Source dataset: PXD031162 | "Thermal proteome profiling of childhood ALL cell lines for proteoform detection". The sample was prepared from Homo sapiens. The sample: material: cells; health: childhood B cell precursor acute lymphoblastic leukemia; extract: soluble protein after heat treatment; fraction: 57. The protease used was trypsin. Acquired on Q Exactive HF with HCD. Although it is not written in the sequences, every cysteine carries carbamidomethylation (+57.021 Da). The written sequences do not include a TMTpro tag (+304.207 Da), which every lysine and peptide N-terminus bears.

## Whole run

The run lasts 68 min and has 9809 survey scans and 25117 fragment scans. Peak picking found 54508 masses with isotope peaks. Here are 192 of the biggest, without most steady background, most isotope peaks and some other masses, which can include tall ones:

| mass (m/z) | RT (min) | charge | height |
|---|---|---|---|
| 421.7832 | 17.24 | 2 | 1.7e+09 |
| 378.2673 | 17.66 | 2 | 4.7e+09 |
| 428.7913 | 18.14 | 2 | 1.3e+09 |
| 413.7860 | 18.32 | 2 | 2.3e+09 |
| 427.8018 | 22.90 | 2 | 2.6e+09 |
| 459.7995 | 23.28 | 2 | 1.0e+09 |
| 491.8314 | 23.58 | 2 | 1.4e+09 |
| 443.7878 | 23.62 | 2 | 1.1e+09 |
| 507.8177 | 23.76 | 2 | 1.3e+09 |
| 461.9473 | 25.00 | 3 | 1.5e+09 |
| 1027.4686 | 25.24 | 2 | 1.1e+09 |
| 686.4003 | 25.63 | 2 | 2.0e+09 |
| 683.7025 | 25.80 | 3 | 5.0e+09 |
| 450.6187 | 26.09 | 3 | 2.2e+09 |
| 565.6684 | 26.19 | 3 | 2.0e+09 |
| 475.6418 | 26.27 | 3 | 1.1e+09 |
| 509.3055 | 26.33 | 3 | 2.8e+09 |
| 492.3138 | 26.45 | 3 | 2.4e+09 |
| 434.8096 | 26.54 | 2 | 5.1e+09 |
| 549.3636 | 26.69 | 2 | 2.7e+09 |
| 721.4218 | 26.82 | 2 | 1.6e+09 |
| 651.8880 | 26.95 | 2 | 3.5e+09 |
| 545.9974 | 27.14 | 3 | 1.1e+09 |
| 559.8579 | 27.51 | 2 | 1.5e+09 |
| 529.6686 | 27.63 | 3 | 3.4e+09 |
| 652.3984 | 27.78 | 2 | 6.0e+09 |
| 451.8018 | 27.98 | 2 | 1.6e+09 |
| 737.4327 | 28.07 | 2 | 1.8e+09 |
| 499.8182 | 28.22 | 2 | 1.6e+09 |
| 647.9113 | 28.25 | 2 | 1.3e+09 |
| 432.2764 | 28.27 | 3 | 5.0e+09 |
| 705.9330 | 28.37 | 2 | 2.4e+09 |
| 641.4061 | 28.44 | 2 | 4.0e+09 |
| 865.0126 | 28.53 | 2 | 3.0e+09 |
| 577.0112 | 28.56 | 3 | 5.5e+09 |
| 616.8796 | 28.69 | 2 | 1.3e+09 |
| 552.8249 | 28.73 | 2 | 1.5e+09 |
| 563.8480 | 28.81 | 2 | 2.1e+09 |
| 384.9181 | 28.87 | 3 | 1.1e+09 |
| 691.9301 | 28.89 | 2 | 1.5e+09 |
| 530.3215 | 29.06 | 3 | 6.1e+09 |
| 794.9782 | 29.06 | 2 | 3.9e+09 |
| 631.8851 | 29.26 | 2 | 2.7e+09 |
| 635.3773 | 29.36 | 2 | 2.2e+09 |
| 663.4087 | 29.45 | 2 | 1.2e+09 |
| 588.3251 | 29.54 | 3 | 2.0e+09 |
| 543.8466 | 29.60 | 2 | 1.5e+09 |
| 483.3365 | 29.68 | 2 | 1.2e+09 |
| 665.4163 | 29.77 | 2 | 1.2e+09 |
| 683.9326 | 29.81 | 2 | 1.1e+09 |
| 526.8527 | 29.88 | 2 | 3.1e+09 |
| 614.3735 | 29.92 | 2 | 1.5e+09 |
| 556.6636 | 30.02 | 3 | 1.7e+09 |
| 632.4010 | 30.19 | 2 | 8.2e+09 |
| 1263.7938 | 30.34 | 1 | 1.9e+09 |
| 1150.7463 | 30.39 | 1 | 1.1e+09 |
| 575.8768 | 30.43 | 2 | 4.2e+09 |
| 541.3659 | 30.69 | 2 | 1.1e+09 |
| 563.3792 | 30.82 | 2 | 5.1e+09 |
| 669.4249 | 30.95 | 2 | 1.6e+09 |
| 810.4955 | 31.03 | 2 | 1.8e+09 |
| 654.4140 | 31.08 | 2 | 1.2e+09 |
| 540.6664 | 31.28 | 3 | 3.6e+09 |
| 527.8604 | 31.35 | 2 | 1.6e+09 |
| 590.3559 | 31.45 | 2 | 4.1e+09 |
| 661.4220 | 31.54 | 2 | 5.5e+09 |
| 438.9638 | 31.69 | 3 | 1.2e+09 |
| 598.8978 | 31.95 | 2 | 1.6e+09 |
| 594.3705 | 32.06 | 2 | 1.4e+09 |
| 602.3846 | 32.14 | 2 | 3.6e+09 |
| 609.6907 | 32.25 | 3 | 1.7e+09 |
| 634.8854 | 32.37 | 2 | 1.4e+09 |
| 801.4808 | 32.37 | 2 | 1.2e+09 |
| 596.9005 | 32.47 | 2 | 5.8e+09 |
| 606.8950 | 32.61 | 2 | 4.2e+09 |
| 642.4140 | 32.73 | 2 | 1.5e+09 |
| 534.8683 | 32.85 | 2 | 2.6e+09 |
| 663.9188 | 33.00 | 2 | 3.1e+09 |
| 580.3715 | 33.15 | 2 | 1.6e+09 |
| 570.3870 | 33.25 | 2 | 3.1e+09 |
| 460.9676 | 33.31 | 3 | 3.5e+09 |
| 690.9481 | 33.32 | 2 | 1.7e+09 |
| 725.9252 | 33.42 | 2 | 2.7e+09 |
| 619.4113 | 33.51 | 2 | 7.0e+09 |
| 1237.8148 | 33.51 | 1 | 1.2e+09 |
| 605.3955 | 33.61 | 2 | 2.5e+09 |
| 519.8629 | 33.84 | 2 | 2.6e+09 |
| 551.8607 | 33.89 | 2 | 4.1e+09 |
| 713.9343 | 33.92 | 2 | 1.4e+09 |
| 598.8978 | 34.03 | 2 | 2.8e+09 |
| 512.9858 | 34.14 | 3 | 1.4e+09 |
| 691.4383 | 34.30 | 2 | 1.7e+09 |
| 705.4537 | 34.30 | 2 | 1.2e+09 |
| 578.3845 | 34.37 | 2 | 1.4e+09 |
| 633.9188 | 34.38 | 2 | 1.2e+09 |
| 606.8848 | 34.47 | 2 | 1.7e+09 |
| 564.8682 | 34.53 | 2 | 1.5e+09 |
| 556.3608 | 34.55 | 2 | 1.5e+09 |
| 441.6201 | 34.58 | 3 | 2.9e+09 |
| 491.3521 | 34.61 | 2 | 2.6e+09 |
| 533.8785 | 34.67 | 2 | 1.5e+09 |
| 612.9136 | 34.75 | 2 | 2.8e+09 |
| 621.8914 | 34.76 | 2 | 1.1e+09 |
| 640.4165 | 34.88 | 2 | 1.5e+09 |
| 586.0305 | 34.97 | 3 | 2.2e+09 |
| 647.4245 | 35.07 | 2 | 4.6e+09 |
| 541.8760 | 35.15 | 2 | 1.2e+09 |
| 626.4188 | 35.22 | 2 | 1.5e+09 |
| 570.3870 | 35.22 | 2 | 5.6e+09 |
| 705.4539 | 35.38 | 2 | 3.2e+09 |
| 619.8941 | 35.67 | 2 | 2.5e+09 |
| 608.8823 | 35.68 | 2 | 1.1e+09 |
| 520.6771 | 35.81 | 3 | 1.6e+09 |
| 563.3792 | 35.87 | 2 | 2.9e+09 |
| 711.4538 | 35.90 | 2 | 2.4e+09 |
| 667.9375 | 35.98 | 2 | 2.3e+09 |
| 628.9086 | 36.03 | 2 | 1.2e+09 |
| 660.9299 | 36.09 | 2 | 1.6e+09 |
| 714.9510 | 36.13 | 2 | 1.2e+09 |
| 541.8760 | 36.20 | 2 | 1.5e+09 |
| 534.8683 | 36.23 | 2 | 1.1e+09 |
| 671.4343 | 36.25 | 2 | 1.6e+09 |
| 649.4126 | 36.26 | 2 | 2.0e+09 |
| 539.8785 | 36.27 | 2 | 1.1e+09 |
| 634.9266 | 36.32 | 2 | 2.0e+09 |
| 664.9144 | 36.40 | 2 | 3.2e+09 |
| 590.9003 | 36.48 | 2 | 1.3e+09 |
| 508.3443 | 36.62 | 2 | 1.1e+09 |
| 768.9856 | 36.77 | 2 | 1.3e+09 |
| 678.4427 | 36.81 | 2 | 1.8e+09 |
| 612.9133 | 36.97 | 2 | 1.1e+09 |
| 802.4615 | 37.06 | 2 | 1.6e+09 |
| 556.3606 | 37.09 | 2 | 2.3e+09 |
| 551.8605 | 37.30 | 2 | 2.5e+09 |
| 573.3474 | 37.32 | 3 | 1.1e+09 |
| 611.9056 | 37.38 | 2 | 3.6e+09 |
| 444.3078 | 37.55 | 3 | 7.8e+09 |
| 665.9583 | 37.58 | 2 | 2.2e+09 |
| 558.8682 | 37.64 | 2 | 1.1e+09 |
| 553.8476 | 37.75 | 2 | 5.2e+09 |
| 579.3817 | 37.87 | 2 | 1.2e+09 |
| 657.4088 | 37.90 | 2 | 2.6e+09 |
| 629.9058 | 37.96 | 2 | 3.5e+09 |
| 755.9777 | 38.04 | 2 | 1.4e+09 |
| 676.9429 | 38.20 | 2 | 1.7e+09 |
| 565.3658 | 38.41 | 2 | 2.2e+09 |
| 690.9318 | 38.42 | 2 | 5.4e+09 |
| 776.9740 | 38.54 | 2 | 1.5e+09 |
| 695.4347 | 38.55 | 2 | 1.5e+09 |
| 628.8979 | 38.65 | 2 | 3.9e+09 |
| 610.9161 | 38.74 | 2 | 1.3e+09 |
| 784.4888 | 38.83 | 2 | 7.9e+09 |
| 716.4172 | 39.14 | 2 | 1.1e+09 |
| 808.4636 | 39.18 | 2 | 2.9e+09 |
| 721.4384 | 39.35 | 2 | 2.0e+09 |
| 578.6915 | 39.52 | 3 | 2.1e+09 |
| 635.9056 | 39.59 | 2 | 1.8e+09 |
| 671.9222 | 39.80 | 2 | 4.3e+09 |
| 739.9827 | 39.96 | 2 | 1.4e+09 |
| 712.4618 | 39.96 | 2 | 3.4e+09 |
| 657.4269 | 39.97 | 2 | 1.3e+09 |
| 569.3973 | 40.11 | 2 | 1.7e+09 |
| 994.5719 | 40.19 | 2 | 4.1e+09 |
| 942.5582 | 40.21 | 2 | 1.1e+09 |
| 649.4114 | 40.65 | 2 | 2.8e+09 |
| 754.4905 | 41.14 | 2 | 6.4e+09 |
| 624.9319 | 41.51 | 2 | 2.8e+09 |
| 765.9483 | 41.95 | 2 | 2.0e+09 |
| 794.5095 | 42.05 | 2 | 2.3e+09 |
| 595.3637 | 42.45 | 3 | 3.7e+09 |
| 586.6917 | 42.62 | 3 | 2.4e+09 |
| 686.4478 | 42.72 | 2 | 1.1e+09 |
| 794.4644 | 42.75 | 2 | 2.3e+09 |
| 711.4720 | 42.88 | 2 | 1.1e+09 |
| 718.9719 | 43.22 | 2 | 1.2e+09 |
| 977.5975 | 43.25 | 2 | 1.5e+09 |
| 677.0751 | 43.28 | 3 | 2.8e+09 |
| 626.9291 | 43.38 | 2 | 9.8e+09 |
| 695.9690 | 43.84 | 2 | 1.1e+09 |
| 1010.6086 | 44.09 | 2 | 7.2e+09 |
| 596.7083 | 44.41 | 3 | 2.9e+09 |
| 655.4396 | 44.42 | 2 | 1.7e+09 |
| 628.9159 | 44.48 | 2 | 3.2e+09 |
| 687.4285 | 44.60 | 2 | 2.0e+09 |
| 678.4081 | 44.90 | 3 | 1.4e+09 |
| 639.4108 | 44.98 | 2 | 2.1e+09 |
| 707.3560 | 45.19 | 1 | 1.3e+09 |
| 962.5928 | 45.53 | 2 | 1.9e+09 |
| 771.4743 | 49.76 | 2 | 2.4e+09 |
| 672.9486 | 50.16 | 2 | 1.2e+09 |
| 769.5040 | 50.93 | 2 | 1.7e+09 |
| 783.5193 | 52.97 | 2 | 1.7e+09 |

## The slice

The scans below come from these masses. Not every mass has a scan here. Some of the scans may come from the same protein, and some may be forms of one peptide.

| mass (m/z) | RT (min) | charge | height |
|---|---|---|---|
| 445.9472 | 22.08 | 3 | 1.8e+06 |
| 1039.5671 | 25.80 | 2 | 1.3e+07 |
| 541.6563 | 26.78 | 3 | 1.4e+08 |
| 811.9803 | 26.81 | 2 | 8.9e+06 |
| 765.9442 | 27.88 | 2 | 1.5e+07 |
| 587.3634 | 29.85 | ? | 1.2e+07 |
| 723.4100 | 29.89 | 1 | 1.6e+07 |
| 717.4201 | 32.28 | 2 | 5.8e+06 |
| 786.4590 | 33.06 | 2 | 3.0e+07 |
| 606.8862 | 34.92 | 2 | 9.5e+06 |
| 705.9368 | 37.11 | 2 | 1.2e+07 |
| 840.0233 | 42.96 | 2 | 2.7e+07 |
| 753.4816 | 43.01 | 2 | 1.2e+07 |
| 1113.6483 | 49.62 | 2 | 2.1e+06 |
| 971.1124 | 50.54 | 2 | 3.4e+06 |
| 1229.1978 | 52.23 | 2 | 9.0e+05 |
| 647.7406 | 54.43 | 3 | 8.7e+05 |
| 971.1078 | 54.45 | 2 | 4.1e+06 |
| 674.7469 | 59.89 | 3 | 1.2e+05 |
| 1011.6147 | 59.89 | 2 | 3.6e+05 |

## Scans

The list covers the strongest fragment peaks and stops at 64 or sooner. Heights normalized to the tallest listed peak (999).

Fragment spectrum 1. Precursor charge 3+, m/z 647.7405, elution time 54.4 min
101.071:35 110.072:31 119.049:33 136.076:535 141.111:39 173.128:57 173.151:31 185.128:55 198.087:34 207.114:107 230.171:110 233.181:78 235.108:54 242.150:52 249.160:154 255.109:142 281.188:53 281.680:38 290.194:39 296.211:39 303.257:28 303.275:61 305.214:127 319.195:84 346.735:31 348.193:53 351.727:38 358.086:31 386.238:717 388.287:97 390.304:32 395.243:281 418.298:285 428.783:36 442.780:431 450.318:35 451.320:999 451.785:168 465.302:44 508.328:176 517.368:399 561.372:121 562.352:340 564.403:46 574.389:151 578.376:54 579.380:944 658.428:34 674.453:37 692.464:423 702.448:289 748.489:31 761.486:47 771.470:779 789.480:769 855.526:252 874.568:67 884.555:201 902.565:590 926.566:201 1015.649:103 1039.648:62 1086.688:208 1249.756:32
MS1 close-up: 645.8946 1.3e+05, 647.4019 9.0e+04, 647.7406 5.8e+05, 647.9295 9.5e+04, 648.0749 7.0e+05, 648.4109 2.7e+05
Candidates: {"LVGQSIIAYLQK": "99%"}
Source protein: Coatomer subunit alpha (COPA, P53621)
Identified fragments: 451.320 = y1 | 579.380 = y2 | 771.470 = b5-H2O | 789.480 = b5 | 902.565 = b6 | 136.076 = Y immonium | 692.464 = y3 | 517.368 = b2 | 562.352 = y2-NH3 | 702.448 = b4 | 418.298 = b1 | 855.526 = y4 | 1086.688 = b8 | 884.555 = b6-H2O | 926.566 = y5 | 574.389 = b3 | 305.214 = intact tag | 561.372 = y2-H2O | 207.114 = internal-AY-CO | 1015.649 = b7 | 874.568 = a6 | 1039.648 = y6 | 185.128 = internal-IA | 235.108 = internal-AY | 348.193 = internal-IAY | 242.150 = internal-LQ | 761.486 = a5 | 290.194 = y2²⁺ | 281.680 = y2-NH3²⁺ | 674.453 = y3-H2O | 101.071 = Q immonium | 1249.756 = b9 | 390.304 = a1 | 346.735 = y3²⁺

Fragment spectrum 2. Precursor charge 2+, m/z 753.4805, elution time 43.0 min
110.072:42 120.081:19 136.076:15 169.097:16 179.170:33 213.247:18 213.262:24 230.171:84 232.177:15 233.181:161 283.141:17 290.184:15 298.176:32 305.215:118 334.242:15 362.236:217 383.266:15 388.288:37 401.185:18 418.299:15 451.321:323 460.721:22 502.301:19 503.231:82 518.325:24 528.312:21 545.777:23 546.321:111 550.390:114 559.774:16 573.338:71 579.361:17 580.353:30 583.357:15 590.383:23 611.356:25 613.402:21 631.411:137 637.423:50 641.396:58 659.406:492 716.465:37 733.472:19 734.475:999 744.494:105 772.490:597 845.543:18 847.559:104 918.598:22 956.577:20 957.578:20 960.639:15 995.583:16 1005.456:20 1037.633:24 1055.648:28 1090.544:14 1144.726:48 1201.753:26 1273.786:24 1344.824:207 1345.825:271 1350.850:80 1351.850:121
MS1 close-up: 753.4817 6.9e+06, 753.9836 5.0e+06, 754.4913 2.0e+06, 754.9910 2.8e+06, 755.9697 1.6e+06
Candidates: {"GPSLIPSVK": "99%"}
Source protein: Enhancer of polycomb homolog 1 (EPC1, Q9H2F5)
Identified fragments: 734.475 = y4 | 772.490 = b5 | 659.406 = b4 | 451.321 = y1 | 362.236 = b1 | 631.411 = a4 | 305.215 = intact tag | 550.390 = y2 | 546.321 = b3 | 744.494 = a5 | 847.559 = y5 | 641.396 = b4-H2O | 637.423 = y3 | 1144.726 = y8 | 716.465 = y4-H2O | 298.176 = internal-PSL | 1055.648 = b8 | 518.325 = a3 | 1037.633 = b8-H2O | 528.312 = b3-H2O | 957.578 = b7+i | 956.577 = b7 | 334.242 = a1 | 960.639 = y6

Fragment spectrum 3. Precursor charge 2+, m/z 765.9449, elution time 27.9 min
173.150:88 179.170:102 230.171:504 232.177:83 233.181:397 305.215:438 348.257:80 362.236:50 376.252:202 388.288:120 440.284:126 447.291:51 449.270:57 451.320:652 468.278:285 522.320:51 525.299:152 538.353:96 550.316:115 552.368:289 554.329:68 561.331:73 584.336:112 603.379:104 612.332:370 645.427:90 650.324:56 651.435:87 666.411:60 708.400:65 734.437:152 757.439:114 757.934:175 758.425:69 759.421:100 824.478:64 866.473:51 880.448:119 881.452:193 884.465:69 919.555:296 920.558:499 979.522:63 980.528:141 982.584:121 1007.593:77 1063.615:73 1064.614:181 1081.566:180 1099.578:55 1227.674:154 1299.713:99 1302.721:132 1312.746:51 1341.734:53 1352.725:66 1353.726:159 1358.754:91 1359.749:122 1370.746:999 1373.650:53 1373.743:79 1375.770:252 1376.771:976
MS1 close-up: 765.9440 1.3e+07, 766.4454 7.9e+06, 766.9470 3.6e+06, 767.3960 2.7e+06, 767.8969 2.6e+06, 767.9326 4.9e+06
Candidates: {"YGSPGNVTK": "99%"}
Source protein: Importin-8 (IPO8, O15397)
Identified fragments: 451.320 = y1 | 305.215 = intact tag | 612.332 = b3 | 919.555 = y6 | 552.368 = y2 | 468.278 = b1 | 525.299 = b2 | 440.284 = a1 | 880.448 = b6 | 584.336 = a3 | 651.435 = y3 | 1063.615 = y8 | 979.522 = b7

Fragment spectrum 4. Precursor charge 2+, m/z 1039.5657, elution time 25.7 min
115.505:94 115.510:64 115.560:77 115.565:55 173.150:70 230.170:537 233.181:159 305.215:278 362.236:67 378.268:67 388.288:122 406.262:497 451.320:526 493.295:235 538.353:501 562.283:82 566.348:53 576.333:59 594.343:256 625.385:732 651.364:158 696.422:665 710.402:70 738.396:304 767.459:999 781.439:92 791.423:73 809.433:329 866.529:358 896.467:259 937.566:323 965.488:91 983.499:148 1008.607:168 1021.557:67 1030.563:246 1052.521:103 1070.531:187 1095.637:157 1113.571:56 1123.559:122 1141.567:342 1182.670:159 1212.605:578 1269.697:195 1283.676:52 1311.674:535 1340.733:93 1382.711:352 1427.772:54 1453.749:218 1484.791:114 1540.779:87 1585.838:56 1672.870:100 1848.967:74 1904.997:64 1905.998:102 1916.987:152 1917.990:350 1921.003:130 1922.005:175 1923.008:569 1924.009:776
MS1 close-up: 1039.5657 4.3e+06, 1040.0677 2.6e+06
Candidates: {"TSTGSASSSAAVAASSK": "99%"}
Source protein: CAP-Gly domain-containing linker protein 2 (CLIP2, Q9UDT6)
Identified fragments: 767.459 = y5 | 625.385 = y3 | 696.422 = y4 | 1212.605 = b11 | 1311.674 = b12 | 451.320 = y1 | 538.353 = y2 | 406.262 = b1 | 866.529 = y6 | 1382.711 = b13 | 1141.567 = b10 | 809.433 = b6 | 937.566 = y7 | 738.396 = b5 | 305.215 = intact tag | 896.467 = b7 | 594.343 = b3 | 1030.563 = p-H2O²⁺ | 493.295 = b2 | 1453.749 = b14 | 1269.697 = y11 | 1070.531 = b9 | 1008.607 = y8 | 1182.670 = y10 | 651.364 = b4 | 1095.637 = y9 | 983.499 = b8 | 1123.559 = b10-H2O | 1484.791 = y14 | 1052.521 = b9-H2O | 1672.870 = y16 | 1340.733 = y12 | 781.439 = a6 | 965.488 = b8-H2O | 1540.779 = b15 | 791.423 = b6-H2O | 710.402 = a5 | 378.268 = a1 | 576.333 = b3-H2O | 1113.571 = a10 | 1585.838 = y15 | 1427.772 = y13 | 566.348 = a3 | 1283.676 = a12

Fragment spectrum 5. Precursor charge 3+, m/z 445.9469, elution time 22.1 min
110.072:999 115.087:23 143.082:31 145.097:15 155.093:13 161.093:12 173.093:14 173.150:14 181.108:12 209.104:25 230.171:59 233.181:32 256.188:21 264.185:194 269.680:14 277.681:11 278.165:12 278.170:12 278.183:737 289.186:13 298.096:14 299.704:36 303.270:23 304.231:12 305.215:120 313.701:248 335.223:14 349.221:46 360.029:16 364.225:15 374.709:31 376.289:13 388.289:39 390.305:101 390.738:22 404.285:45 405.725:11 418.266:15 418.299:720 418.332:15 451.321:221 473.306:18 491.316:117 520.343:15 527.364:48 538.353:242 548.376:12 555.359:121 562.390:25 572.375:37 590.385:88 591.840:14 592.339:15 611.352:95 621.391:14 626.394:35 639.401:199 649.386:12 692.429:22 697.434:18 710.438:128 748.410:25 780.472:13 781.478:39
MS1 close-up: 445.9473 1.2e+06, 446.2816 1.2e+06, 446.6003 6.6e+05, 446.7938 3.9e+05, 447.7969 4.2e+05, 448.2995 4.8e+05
Candidates: {"LHAATSK": "99%"}
Source protein: V-type proton ATPase subunit C 1 (ATP6V1C1, P21283)
Identified fragments: 110.072 = H immonium | 278.183 = b2²⁺ | 418.299 = b1 | 313.701 = b3²⁺ | 538.353 = y2 | 451.321 = y1 | 639.401 = y3 | 710.438 = y4 | 555.359 = b2 | 305.215 = intact tag | 390.305 = a1 | 527.364 = a2 | 349.221 = b4²⁺ | 781.478 = y5 | 626.394 = b3 | 143.082 = internal-AA | 209.104 = internal-HA | 115.087 = internal-AA-CO | 692.429 = y4-H2O | 390.738 = b5-H2O²⁺ | 697.434 = b4 | 520.343 = y2-H2O | 145.097 = internal-AT-CO | 269.680 = y2²⁺ | 621.391 = y3-H2O | 173.093 = internal-AT | 780.472 = b5-H2O | 181.108 = internal-HA-CO

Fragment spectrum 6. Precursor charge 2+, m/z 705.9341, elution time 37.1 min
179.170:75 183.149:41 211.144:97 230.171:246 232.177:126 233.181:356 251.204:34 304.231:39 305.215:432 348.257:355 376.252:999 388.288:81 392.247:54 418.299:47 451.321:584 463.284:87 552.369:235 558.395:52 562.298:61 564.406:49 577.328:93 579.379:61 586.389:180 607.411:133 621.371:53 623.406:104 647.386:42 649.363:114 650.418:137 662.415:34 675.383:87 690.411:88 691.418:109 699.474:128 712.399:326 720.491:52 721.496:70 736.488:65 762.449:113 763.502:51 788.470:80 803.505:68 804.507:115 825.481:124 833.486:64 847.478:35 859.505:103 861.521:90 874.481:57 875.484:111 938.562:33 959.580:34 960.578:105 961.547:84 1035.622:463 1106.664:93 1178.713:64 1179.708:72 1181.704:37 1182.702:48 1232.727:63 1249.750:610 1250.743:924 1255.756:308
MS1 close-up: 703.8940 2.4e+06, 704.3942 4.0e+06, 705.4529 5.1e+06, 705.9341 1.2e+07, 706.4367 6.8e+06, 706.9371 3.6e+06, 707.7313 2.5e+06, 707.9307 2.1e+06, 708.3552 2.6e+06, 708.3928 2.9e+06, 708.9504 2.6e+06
Candidates: {"APLICTK": "99%"}
Source protein: Retinoic acid-induced protein 1 (RAI1, Q7Z5J4)
Identified fragments: 376.252 = b1 | 451.321 = y1 | 1035.622 = y6 | 305.215 = intact tag | 348.257 = a1 | 712.399 = y3 | 552.369 = y2 | 586.389 = b3 | 699.474 = b4 | 825.481 = y4 | 859.505 = b5 | 558.395 = a3 | 938.562 = y5

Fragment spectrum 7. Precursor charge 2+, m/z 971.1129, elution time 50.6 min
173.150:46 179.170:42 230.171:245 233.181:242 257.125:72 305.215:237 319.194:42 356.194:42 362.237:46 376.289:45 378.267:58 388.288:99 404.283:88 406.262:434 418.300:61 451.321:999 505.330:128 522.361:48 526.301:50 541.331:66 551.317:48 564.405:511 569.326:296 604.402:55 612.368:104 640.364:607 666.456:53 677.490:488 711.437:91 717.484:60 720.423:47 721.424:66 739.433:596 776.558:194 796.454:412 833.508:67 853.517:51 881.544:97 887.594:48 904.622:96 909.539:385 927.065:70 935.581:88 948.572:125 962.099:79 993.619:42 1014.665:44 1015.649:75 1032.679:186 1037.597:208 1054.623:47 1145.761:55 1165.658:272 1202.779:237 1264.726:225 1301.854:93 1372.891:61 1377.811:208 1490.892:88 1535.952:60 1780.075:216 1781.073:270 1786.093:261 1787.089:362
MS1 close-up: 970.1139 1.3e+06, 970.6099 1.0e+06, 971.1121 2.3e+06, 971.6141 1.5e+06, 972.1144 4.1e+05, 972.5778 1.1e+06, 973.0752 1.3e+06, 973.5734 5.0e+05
Candidates: {"TYAVGIQQVLLK": "90%"}
Source protein: Importin-8 (IPO8, O15397)
Identified fragments: 451.321 = y1 | 640.364 = b3 | 739.433 = b4 | 564.405 = y2 | 677.490 = y3 | 406.262 = b1 | 796.454 = b5 | 909.539 = b6 | 569.326 = b2 | 1165.658 = b8 | 305.215 = intact tag | 1202.779 = y8 | 1264.726 = b9 | 1037.597 = b7 | 1377.811 = b10 | 776.558 = y4 | 1032.679 = y6 | 612.368 = a3 | 881.544 = a6 | 904.622 = y5 | 1301.854 = y9 | 711.437 = a4 | 1490.892 = b11 | 962.099 = p-H2O²⁺ | 1015.649 = y6-NH3 | 257.125 = internal-QQ | 721.424 = b4-H2O | 541.331 = a2 | 1372.891 = y10 | 1535.952 = y11 | 378.267 = a1 | 1145.761 = y7 | 551.317 = b2-H2O | 887.594 = y5-NH3 | 356.194 = internal-QQV

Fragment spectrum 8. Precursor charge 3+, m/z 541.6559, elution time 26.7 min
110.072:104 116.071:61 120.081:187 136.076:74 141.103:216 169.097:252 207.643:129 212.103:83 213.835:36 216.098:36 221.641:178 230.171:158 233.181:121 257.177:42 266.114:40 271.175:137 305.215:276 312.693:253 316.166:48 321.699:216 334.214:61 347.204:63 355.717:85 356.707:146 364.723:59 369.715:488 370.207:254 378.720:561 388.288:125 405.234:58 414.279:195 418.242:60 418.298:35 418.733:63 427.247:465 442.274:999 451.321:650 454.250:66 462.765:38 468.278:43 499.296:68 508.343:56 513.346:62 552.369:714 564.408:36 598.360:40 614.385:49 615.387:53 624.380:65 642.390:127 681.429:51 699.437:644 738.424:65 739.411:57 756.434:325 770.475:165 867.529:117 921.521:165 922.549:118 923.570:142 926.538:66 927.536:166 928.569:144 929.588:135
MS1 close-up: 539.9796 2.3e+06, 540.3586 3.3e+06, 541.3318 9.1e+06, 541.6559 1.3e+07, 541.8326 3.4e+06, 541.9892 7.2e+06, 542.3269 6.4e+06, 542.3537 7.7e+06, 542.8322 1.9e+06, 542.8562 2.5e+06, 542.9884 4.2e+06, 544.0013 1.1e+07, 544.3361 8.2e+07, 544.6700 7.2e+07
Candidates: {"HVTNPAFTK": "99%"}
Source protein: SWI/SNF complex subunit SMARCC1 (SMARCC1, Q92922)
Identified fragments: 442.274 = b1 | 552.369 = y2 | 451.321 = y1 | 699.437 = y3 | 378.720 = b4²⁺ | 369.715 = b4-H2O²⁺ | 427.247 = b5²⁺ | 756.434 = b4 | 305.215 = intact tag | 370.207 = b4-NH3²⁺ | 312.693 = b3-H2O²⁺ | 169.097 = internal-PA | 321.699 = b3²⁺ | 141.103 = internal-PA-CO | 414.279 = a1 | 120.081 = F immonium | 221.641 = b1²⁺ | 770.475 = y4 | 271.175 = b2²⁺ | 642.390 = b3 | 867.529 = y5 | 110.072 = H immonium | 212.103 = internal-NP | 454.250 = b6-NH3²⁺ | 738.424 = b4-H2O | 624.380 = b3-H2O | 418.733 = b5-NH3²⁺ | 513.346 = a2 | 418.242 = b5-H2O²⁺ | 739.411 = b4-NH3 | 681.429 = y3-H2O | 316.166 = internal-PAF | 462.765 = b6²⁺ | 216.098 = internal-TN

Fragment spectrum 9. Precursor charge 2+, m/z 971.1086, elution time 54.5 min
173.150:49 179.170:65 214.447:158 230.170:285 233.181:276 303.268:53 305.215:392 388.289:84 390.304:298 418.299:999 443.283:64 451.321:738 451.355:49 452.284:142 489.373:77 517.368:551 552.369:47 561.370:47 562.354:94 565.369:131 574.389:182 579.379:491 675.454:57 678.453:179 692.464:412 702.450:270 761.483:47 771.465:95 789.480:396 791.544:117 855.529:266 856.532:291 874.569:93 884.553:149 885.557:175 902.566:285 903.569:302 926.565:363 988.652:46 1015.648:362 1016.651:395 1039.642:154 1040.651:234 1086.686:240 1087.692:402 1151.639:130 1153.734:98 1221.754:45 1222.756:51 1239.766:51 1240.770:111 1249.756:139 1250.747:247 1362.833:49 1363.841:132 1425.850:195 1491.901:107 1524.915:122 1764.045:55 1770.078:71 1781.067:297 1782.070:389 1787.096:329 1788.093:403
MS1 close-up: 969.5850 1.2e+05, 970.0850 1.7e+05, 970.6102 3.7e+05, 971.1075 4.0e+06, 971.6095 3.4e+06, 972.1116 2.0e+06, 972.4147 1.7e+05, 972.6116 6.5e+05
The same neutral mass as scan 1, in a different charge state and at about the same time. Shared peaks include scan 1's b8, b9, y1, y2, y3, y4, y5 and y6.
Candidates: {"LVGQSIIAYLQK": "99%"}
Source protein: Coatomer subunit alpha (COPA, P53621)
Identified fragments: 418.299 = b1 | 451.321 = y1 | 517.368 = b2 | 579.379 = y2 | 692.464 = y3 | 789.480 = b5 | 1016.651 = b7+i | 305.215 = intact tag | 926.565 = y5 | 1015.648 = b7 | 903.569 = b6+i | 390.304 = a1 | 856.532 = y4+i | 902.566 = b6 | 702.450 = b4 | 855.529 = y4 | 1086.686 = b8 | 574.389 = b3 | 1039.642 = y6 | 884.553 = b6-H2O | 1249.756 = b9 | 771.465 = b5-H2O | 562.354 = y2-NH3 | 874.569 = a6 | 489.373 = a2 | 1239.766 = y8 | 1222.756 = y8-H2O+i | 1362.833 = b10 | 561.370 = y2-H2O | 761.483 = a5 | 1221.754 = y8-H2O

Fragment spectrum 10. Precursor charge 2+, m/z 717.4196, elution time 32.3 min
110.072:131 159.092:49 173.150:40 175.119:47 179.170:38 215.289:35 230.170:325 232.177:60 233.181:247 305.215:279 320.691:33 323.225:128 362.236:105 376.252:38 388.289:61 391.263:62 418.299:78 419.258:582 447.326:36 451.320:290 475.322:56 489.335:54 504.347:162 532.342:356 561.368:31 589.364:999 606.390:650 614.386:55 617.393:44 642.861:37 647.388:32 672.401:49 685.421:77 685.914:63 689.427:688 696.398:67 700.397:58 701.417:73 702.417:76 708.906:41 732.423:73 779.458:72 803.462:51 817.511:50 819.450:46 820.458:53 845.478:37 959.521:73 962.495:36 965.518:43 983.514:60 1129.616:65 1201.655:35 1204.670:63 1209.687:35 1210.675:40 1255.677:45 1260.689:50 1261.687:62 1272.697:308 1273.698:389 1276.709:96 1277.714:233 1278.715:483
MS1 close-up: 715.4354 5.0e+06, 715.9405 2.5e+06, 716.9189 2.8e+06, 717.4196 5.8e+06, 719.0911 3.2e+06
Candidates: {"AVNE[Methyl]NHK": "90%"}
Source protein: Serine/threonine-protein phosphatase 2A activator (PTPA, Q15257)
Identified fragments: 589.364 = b3 | 451.320 = y1 | 305.215 = intact tag | 110.072 = H immonium | 702.417 = y3 | 732.423 = b4 | 959.521 = y5 | 983.514 = b6 | 475.322 = b2 | 965.518 = b6-H2O | 708.906 = p-NH3²⁺ | 376.252 = b1 | 845.478 = y4 | 447.326 = a2 | 561.368 = a3

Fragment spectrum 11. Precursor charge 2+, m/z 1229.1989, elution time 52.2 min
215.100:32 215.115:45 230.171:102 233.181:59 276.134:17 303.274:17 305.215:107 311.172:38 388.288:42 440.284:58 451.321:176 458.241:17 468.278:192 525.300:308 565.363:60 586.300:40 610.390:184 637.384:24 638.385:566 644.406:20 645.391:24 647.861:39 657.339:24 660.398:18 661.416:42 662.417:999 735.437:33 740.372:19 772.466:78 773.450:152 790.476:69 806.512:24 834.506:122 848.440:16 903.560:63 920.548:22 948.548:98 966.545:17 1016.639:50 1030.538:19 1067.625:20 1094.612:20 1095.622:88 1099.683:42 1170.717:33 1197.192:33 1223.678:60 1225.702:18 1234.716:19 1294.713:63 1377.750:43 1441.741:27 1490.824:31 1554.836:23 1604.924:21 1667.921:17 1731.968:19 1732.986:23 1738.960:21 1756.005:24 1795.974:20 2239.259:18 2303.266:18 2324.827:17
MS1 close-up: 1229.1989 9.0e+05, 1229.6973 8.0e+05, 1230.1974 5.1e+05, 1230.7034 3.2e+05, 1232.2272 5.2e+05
Candidates: {"YGLPVNFQAM[Oxidation]LLQPNK": "99%"}
Source protein: V-type proton ATPase subunit C 1 (ATP6V1C1, P21283)
Identified fragments: 662.417 = y3 | 638.385 = b3 | 525.300 = b2 | 468.278 = b1 | 610.390 = a3 | 451.321 = y1 | 773.450 = y4-NH3 | 834.506 = b5 | 305.215 = intact tag | 948.548 = b6 | 1095.622 = b7 | 772.466 = y4-H2O | 790.476 = y4 | 1294.713 = b9 | 903.560 = y5 | 1223.678 = b8 | 565.363 = y2 | 440.284 = a1 | 1016.639 = y6 | 1377.750 = b10-CH4SO | 1099.683 = y7-CH4SO | 586.300 = internal-PVNFQ | 311.172 = internal-PVN | 1170.717 = y8-CH4SO | 1197.192 = p-CH4SO²⁺ | 735.437 = b4 | 1441.741 = b10 | 645.391 = y3-NH3 | 657.339 = internal-PVNFQA | 806.512 = a5 | 1756.005 = y13-CH4SO | 1554.836 = b11 | 1732.986 = b13-CH4SO+i | 920.548 = a6 | 644.406 = y3-H2O | 1795.974 = b13 | 1067.625 = a7 | 1234.716 = y8 | 1731.968 = b13-CH4SO | 458.241 = internal-PVNF | 276.134 = internal-FQ | 1667.921 = b12

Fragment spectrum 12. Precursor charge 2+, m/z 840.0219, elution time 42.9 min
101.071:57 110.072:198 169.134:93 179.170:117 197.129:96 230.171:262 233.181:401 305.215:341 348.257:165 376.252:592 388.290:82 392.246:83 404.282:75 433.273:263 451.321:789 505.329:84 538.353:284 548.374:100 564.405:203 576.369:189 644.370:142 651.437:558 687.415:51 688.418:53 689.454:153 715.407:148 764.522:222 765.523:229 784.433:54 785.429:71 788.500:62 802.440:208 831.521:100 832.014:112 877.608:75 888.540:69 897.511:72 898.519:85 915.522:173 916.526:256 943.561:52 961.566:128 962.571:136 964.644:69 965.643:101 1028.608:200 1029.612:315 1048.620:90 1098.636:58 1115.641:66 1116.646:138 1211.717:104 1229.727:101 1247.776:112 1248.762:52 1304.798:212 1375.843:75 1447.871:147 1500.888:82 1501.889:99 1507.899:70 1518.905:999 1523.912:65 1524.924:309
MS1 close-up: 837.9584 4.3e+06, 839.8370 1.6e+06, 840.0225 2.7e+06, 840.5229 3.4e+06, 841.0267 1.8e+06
Candidates: {"AGPNASIISLK": "99%"}
Source protein: RNA cytidine acetyltransferase (NAT10, Q9H0A0)
Identified fragments: 451.321 = y1 | 376.252 = b1 | 651.437 = y3 | 305.215 = intact tag | 433.273 = b2 | 764.522 = y4 | 802.440 = b6 | 564.405 = y2 | 1028.608 = b8 | 915.522 = b7 | 348.257 = a1 | 715.407 = b5 | 644.370 = b4 | 877.608 = y5 | 897.511 = b7-H2O | 964.644 = y6 | 1115.641 = b9 | 784.433 = b6-H2O | 687.415 = a5

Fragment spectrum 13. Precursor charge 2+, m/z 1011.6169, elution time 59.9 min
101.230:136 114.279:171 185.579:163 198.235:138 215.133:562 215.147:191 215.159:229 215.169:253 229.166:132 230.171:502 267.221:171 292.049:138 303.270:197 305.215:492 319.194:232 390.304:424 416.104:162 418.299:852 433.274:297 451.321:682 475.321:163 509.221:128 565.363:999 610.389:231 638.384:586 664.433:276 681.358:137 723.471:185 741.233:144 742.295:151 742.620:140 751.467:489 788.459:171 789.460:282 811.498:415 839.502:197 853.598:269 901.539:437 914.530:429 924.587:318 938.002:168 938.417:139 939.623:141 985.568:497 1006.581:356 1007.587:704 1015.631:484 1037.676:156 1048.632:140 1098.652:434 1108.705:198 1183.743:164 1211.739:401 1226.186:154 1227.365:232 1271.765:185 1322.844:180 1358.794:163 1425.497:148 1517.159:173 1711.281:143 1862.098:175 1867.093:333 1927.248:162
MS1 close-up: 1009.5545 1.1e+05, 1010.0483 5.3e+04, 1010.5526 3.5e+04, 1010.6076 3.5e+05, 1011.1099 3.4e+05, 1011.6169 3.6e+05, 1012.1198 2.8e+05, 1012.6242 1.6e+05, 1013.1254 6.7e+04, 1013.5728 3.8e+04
Candidates: {"IGYIYALLFVNK": "99%"}
Source protein: Glutathione S-transferase LANCL1 (LANCL1, O43813)
Identified fragments: 565.363 = y2 | 418.299 = b1 | 451.321 = y1 | 638.384 = b3 | 985.568 = b6 | 305.215 = intact tag | 751.467 = b4 | 1098.652 = b7 | 914.530 = b5 | 390.304 = a1 | 811.498 = y4 | 1211.739 = b8 | 924.587 = y5 | 664.433 = y3 | 610.389 = a3 | 1108.705 = y7 | 1271.765 = y8 | 723.471 = a4 | 1183.743 = a8 | 475.321 = b2 | 1358.794 = b9 | 1037.676 = y6

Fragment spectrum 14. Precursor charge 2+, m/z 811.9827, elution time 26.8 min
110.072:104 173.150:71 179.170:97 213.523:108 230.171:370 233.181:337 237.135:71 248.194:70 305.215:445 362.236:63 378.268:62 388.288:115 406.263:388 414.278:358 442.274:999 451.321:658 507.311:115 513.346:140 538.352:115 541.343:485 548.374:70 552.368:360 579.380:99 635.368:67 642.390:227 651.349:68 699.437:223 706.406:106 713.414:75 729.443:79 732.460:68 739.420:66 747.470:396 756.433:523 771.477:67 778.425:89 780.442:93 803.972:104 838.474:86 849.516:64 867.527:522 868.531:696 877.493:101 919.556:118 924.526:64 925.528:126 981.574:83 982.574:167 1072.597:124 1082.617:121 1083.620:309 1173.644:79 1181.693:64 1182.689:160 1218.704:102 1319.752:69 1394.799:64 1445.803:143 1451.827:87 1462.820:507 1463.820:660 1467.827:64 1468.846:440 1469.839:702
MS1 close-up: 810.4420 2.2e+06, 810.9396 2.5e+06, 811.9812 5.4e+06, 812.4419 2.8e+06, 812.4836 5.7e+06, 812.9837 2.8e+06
The same neutral mass as scan 8, in a different charge state and at about the same time. Recurring here: scan 8's b1, b3, b4, y1, y2, y3 and y5.
Candidates: {"HVTNPAFTK": "99%"}
Source protein: SWI/SNF complex subunit SMARCC1 (SMARCC1, Q92922)
Identified fragments: 442.274 = b1 | 451.321 = y1 | 756.433 = b4 | 867.527 = y5 | 541.343 = b2 | 305.215 = intact tag | 552.368 = y2 | 414.278 = a1 | 642.390 = b3 | 699.437 = y3 | 513.346 = a2 | 1082.617 = y7 | 110.072 = H immonium | 981.574 = y6 | 849.516 = y5-H2O | 924.526 = b6 | 1181.693 = y8

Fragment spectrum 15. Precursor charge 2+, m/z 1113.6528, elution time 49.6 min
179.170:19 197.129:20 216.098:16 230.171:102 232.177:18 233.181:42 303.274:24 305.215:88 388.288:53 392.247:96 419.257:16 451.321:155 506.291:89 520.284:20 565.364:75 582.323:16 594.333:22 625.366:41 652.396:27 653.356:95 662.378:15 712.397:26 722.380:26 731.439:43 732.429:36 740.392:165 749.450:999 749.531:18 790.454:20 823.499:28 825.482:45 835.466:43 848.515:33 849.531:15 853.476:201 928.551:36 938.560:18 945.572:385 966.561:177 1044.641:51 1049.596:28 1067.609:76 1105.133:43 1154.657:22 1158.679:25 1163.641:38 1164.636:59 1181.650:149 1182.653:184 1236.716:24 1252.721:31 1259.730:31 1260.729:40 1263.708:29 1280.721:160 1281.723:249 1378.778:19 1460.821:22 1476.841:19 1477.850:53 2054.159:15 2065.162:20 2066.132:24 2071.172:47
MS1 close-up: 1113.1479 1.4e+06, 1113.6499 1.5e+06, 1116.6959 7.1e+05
Candidates: {"SNFSLLTNVPVPSNK isolated at M+1": "90%"}
Source protein: 3',5'-cyclic-AMP phosphodiesterase 4A (PDE4A, P27815)
Identified fragments: 749.450 = y4 | 945.572 = y6 | 1281.723 = b9+i | 853.476 = b5 | 1182.653 = b8+i | 966.561 = b6 | 740.392 = b4 | 1280.721 = b9 | 451.321 = y1 | 1181.650 = b8 | 392.247 = b1 | 653.356 = b3 | 506.291 = b2 | 305.215 = intact tag | 1067.609 = b7 | 565.364 = y2 | 1164.636 = b8-H2O+i | 1477.850 = b11+i | 1044.641 = y7 | 825.482 = a5 | 731.439 = y4-H2O | 835.466 = b5-H2O | 625.366 = a3 | 1260.729 = y9+i | 1163.641 = b8-H2O | 732.429 = y4-NH3 | 928.551 = y6-NH3 | 848.515 = y5 | 1252.721 = a9 | 1259.730 = y9 | 1049.596 = b7-H2O | 652.396 = y3 | 712.397 = a4 | 722.380 = b4-H2O | 1158.679 = y8 | 197.129 = internal-VP | 1476.841 = b11 | 938.560 = a6 | 216.098 = internal-TN

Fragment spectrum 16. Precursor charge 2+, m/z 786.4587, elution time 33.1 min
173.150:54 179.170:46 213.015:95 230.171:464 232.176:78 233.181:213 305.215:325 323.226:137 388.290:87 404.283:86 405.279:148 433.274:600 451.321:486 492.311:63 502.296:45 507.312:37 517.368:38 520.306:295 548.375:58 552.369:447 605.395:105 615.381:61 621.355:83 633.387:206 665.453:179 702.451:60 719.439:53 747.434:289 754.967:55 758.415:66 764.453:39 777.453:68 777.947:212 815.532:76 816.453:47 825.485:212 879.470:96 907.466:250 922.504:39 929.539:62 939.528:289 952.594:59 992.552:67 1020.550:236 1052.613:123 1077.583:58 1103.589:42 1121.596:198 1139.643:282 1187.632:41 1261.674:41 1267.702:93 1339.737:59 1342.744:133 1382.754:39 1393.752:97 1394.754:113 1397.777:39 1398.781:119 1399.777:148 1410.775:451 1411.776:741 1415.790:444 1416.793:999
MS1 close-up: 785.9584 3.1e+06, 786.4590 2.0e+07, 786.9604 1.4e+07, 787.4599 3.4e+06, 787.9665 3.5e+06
Candidates: {"QSLNCLTK": "99%"}
Source protein: Glutathione S-transferase LANCL1 (LANCL1, O43813)
Identified fragments: 433.274 = b1 | 451.321 = y1 | 552.369 = y2 | 305.215 = intact tag | 520.306 = b2 | 747.434 = b4 | 939.528 = y5 | 1139.643 = y7 | 907.466 = b5 | 1020.550 = b6 | 777.947 = p-NH3²⁺ | 825.485 = y4 | 633.387 = b3 | 1121.596 = b7 | 665.453 = y3 | 405.279 = a1 | 1052.613 = y6 | 605.395 = a3 | 879.470 = a5 | 777.453 = p-H2O²⁺ | 992.552 = a6 | 492.311 = a2 | 615.381 = b3-H2O | 719.439 = a4 | 502.296 = b2-H2O | 1103.589 = b7-H2O | 922.504 = y5-NH3

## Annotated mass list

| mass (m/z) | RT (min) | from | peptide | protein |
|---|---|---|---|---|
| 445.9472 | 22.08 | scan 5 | LHAATSK | ATP6V1C1 |
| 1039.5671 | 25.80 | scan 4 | TSTGSASSSAAVAASSK | CLIP2 |
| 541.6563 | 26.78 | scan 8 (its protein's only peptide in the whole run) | HVTNPAFTK | SMARCC1 (rests on one peptide) |
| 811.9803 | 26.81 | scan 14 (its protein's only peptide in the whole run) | HVTNPAFTK | SMARCC1 (rests on one peptide) |
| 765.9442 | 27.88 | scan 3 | YGSPGNVTK | IPO8 |
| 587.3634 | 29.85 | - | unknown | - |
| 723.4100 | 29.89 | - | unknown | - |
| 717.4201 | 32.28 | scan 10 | AVNE[Methyl]NHK | PTPA |
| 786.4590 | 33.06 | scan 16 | QSLNCLTK | LANCL1 |
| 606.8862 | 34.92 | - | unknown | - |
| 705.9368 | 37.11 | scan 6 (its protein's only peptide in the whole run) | APLICTK | RAI1 (rests on one peptide) |
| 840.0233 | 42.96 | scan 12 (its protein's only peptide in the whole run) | AGPNASIISLK | NAT10 (rests on one peptide) |
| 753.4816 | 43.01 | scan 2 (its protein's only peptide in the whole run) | GPSLIPSVK | EPC1 (rests on one peptide) |
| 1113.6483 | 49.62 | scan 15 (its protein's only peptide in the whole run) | SNFSLLTNVPVPSNK isolated at M+1 | PDE4A (rests on one peptide) |
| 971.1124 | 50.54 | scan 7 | TYAVGIQQVLLK | IPO8 |
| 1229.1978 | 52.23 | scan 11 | YGLPVNFQAM[Oxidation]LLQPNK | ATP6V1C1 |
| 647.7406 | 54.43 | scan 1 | LVGQSIIAYLQK | COPA |
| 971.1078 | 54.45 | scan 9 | LVGQSIIAYLQK | COPA |
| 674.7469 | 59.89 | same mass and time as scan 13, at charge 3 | IGYIYALLFVNK | LANCL1 |
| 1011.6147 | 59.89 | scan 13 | IGYIYALLFVNK | LANCL1 |

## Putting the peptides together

- Scans 3 and 7: 2 peptides of Importin-8 (IPO8, O15397). These scans cover residues 276-284 and 296-307 of its 1037 residues.
- Scans 5 and 11: 2 peptides of V-type proton ATPase subunit C 1 (ATP6V1C1, P21283). These scans cover residues 22-28 and 310-325 of its 382 residues.
- Scans 13 and 16: 2 peptides of Glutathione S-transferase LANCL1 (LANCL1, O43813). These scans cover residues 94-101 and 156-167 of its 399 residues.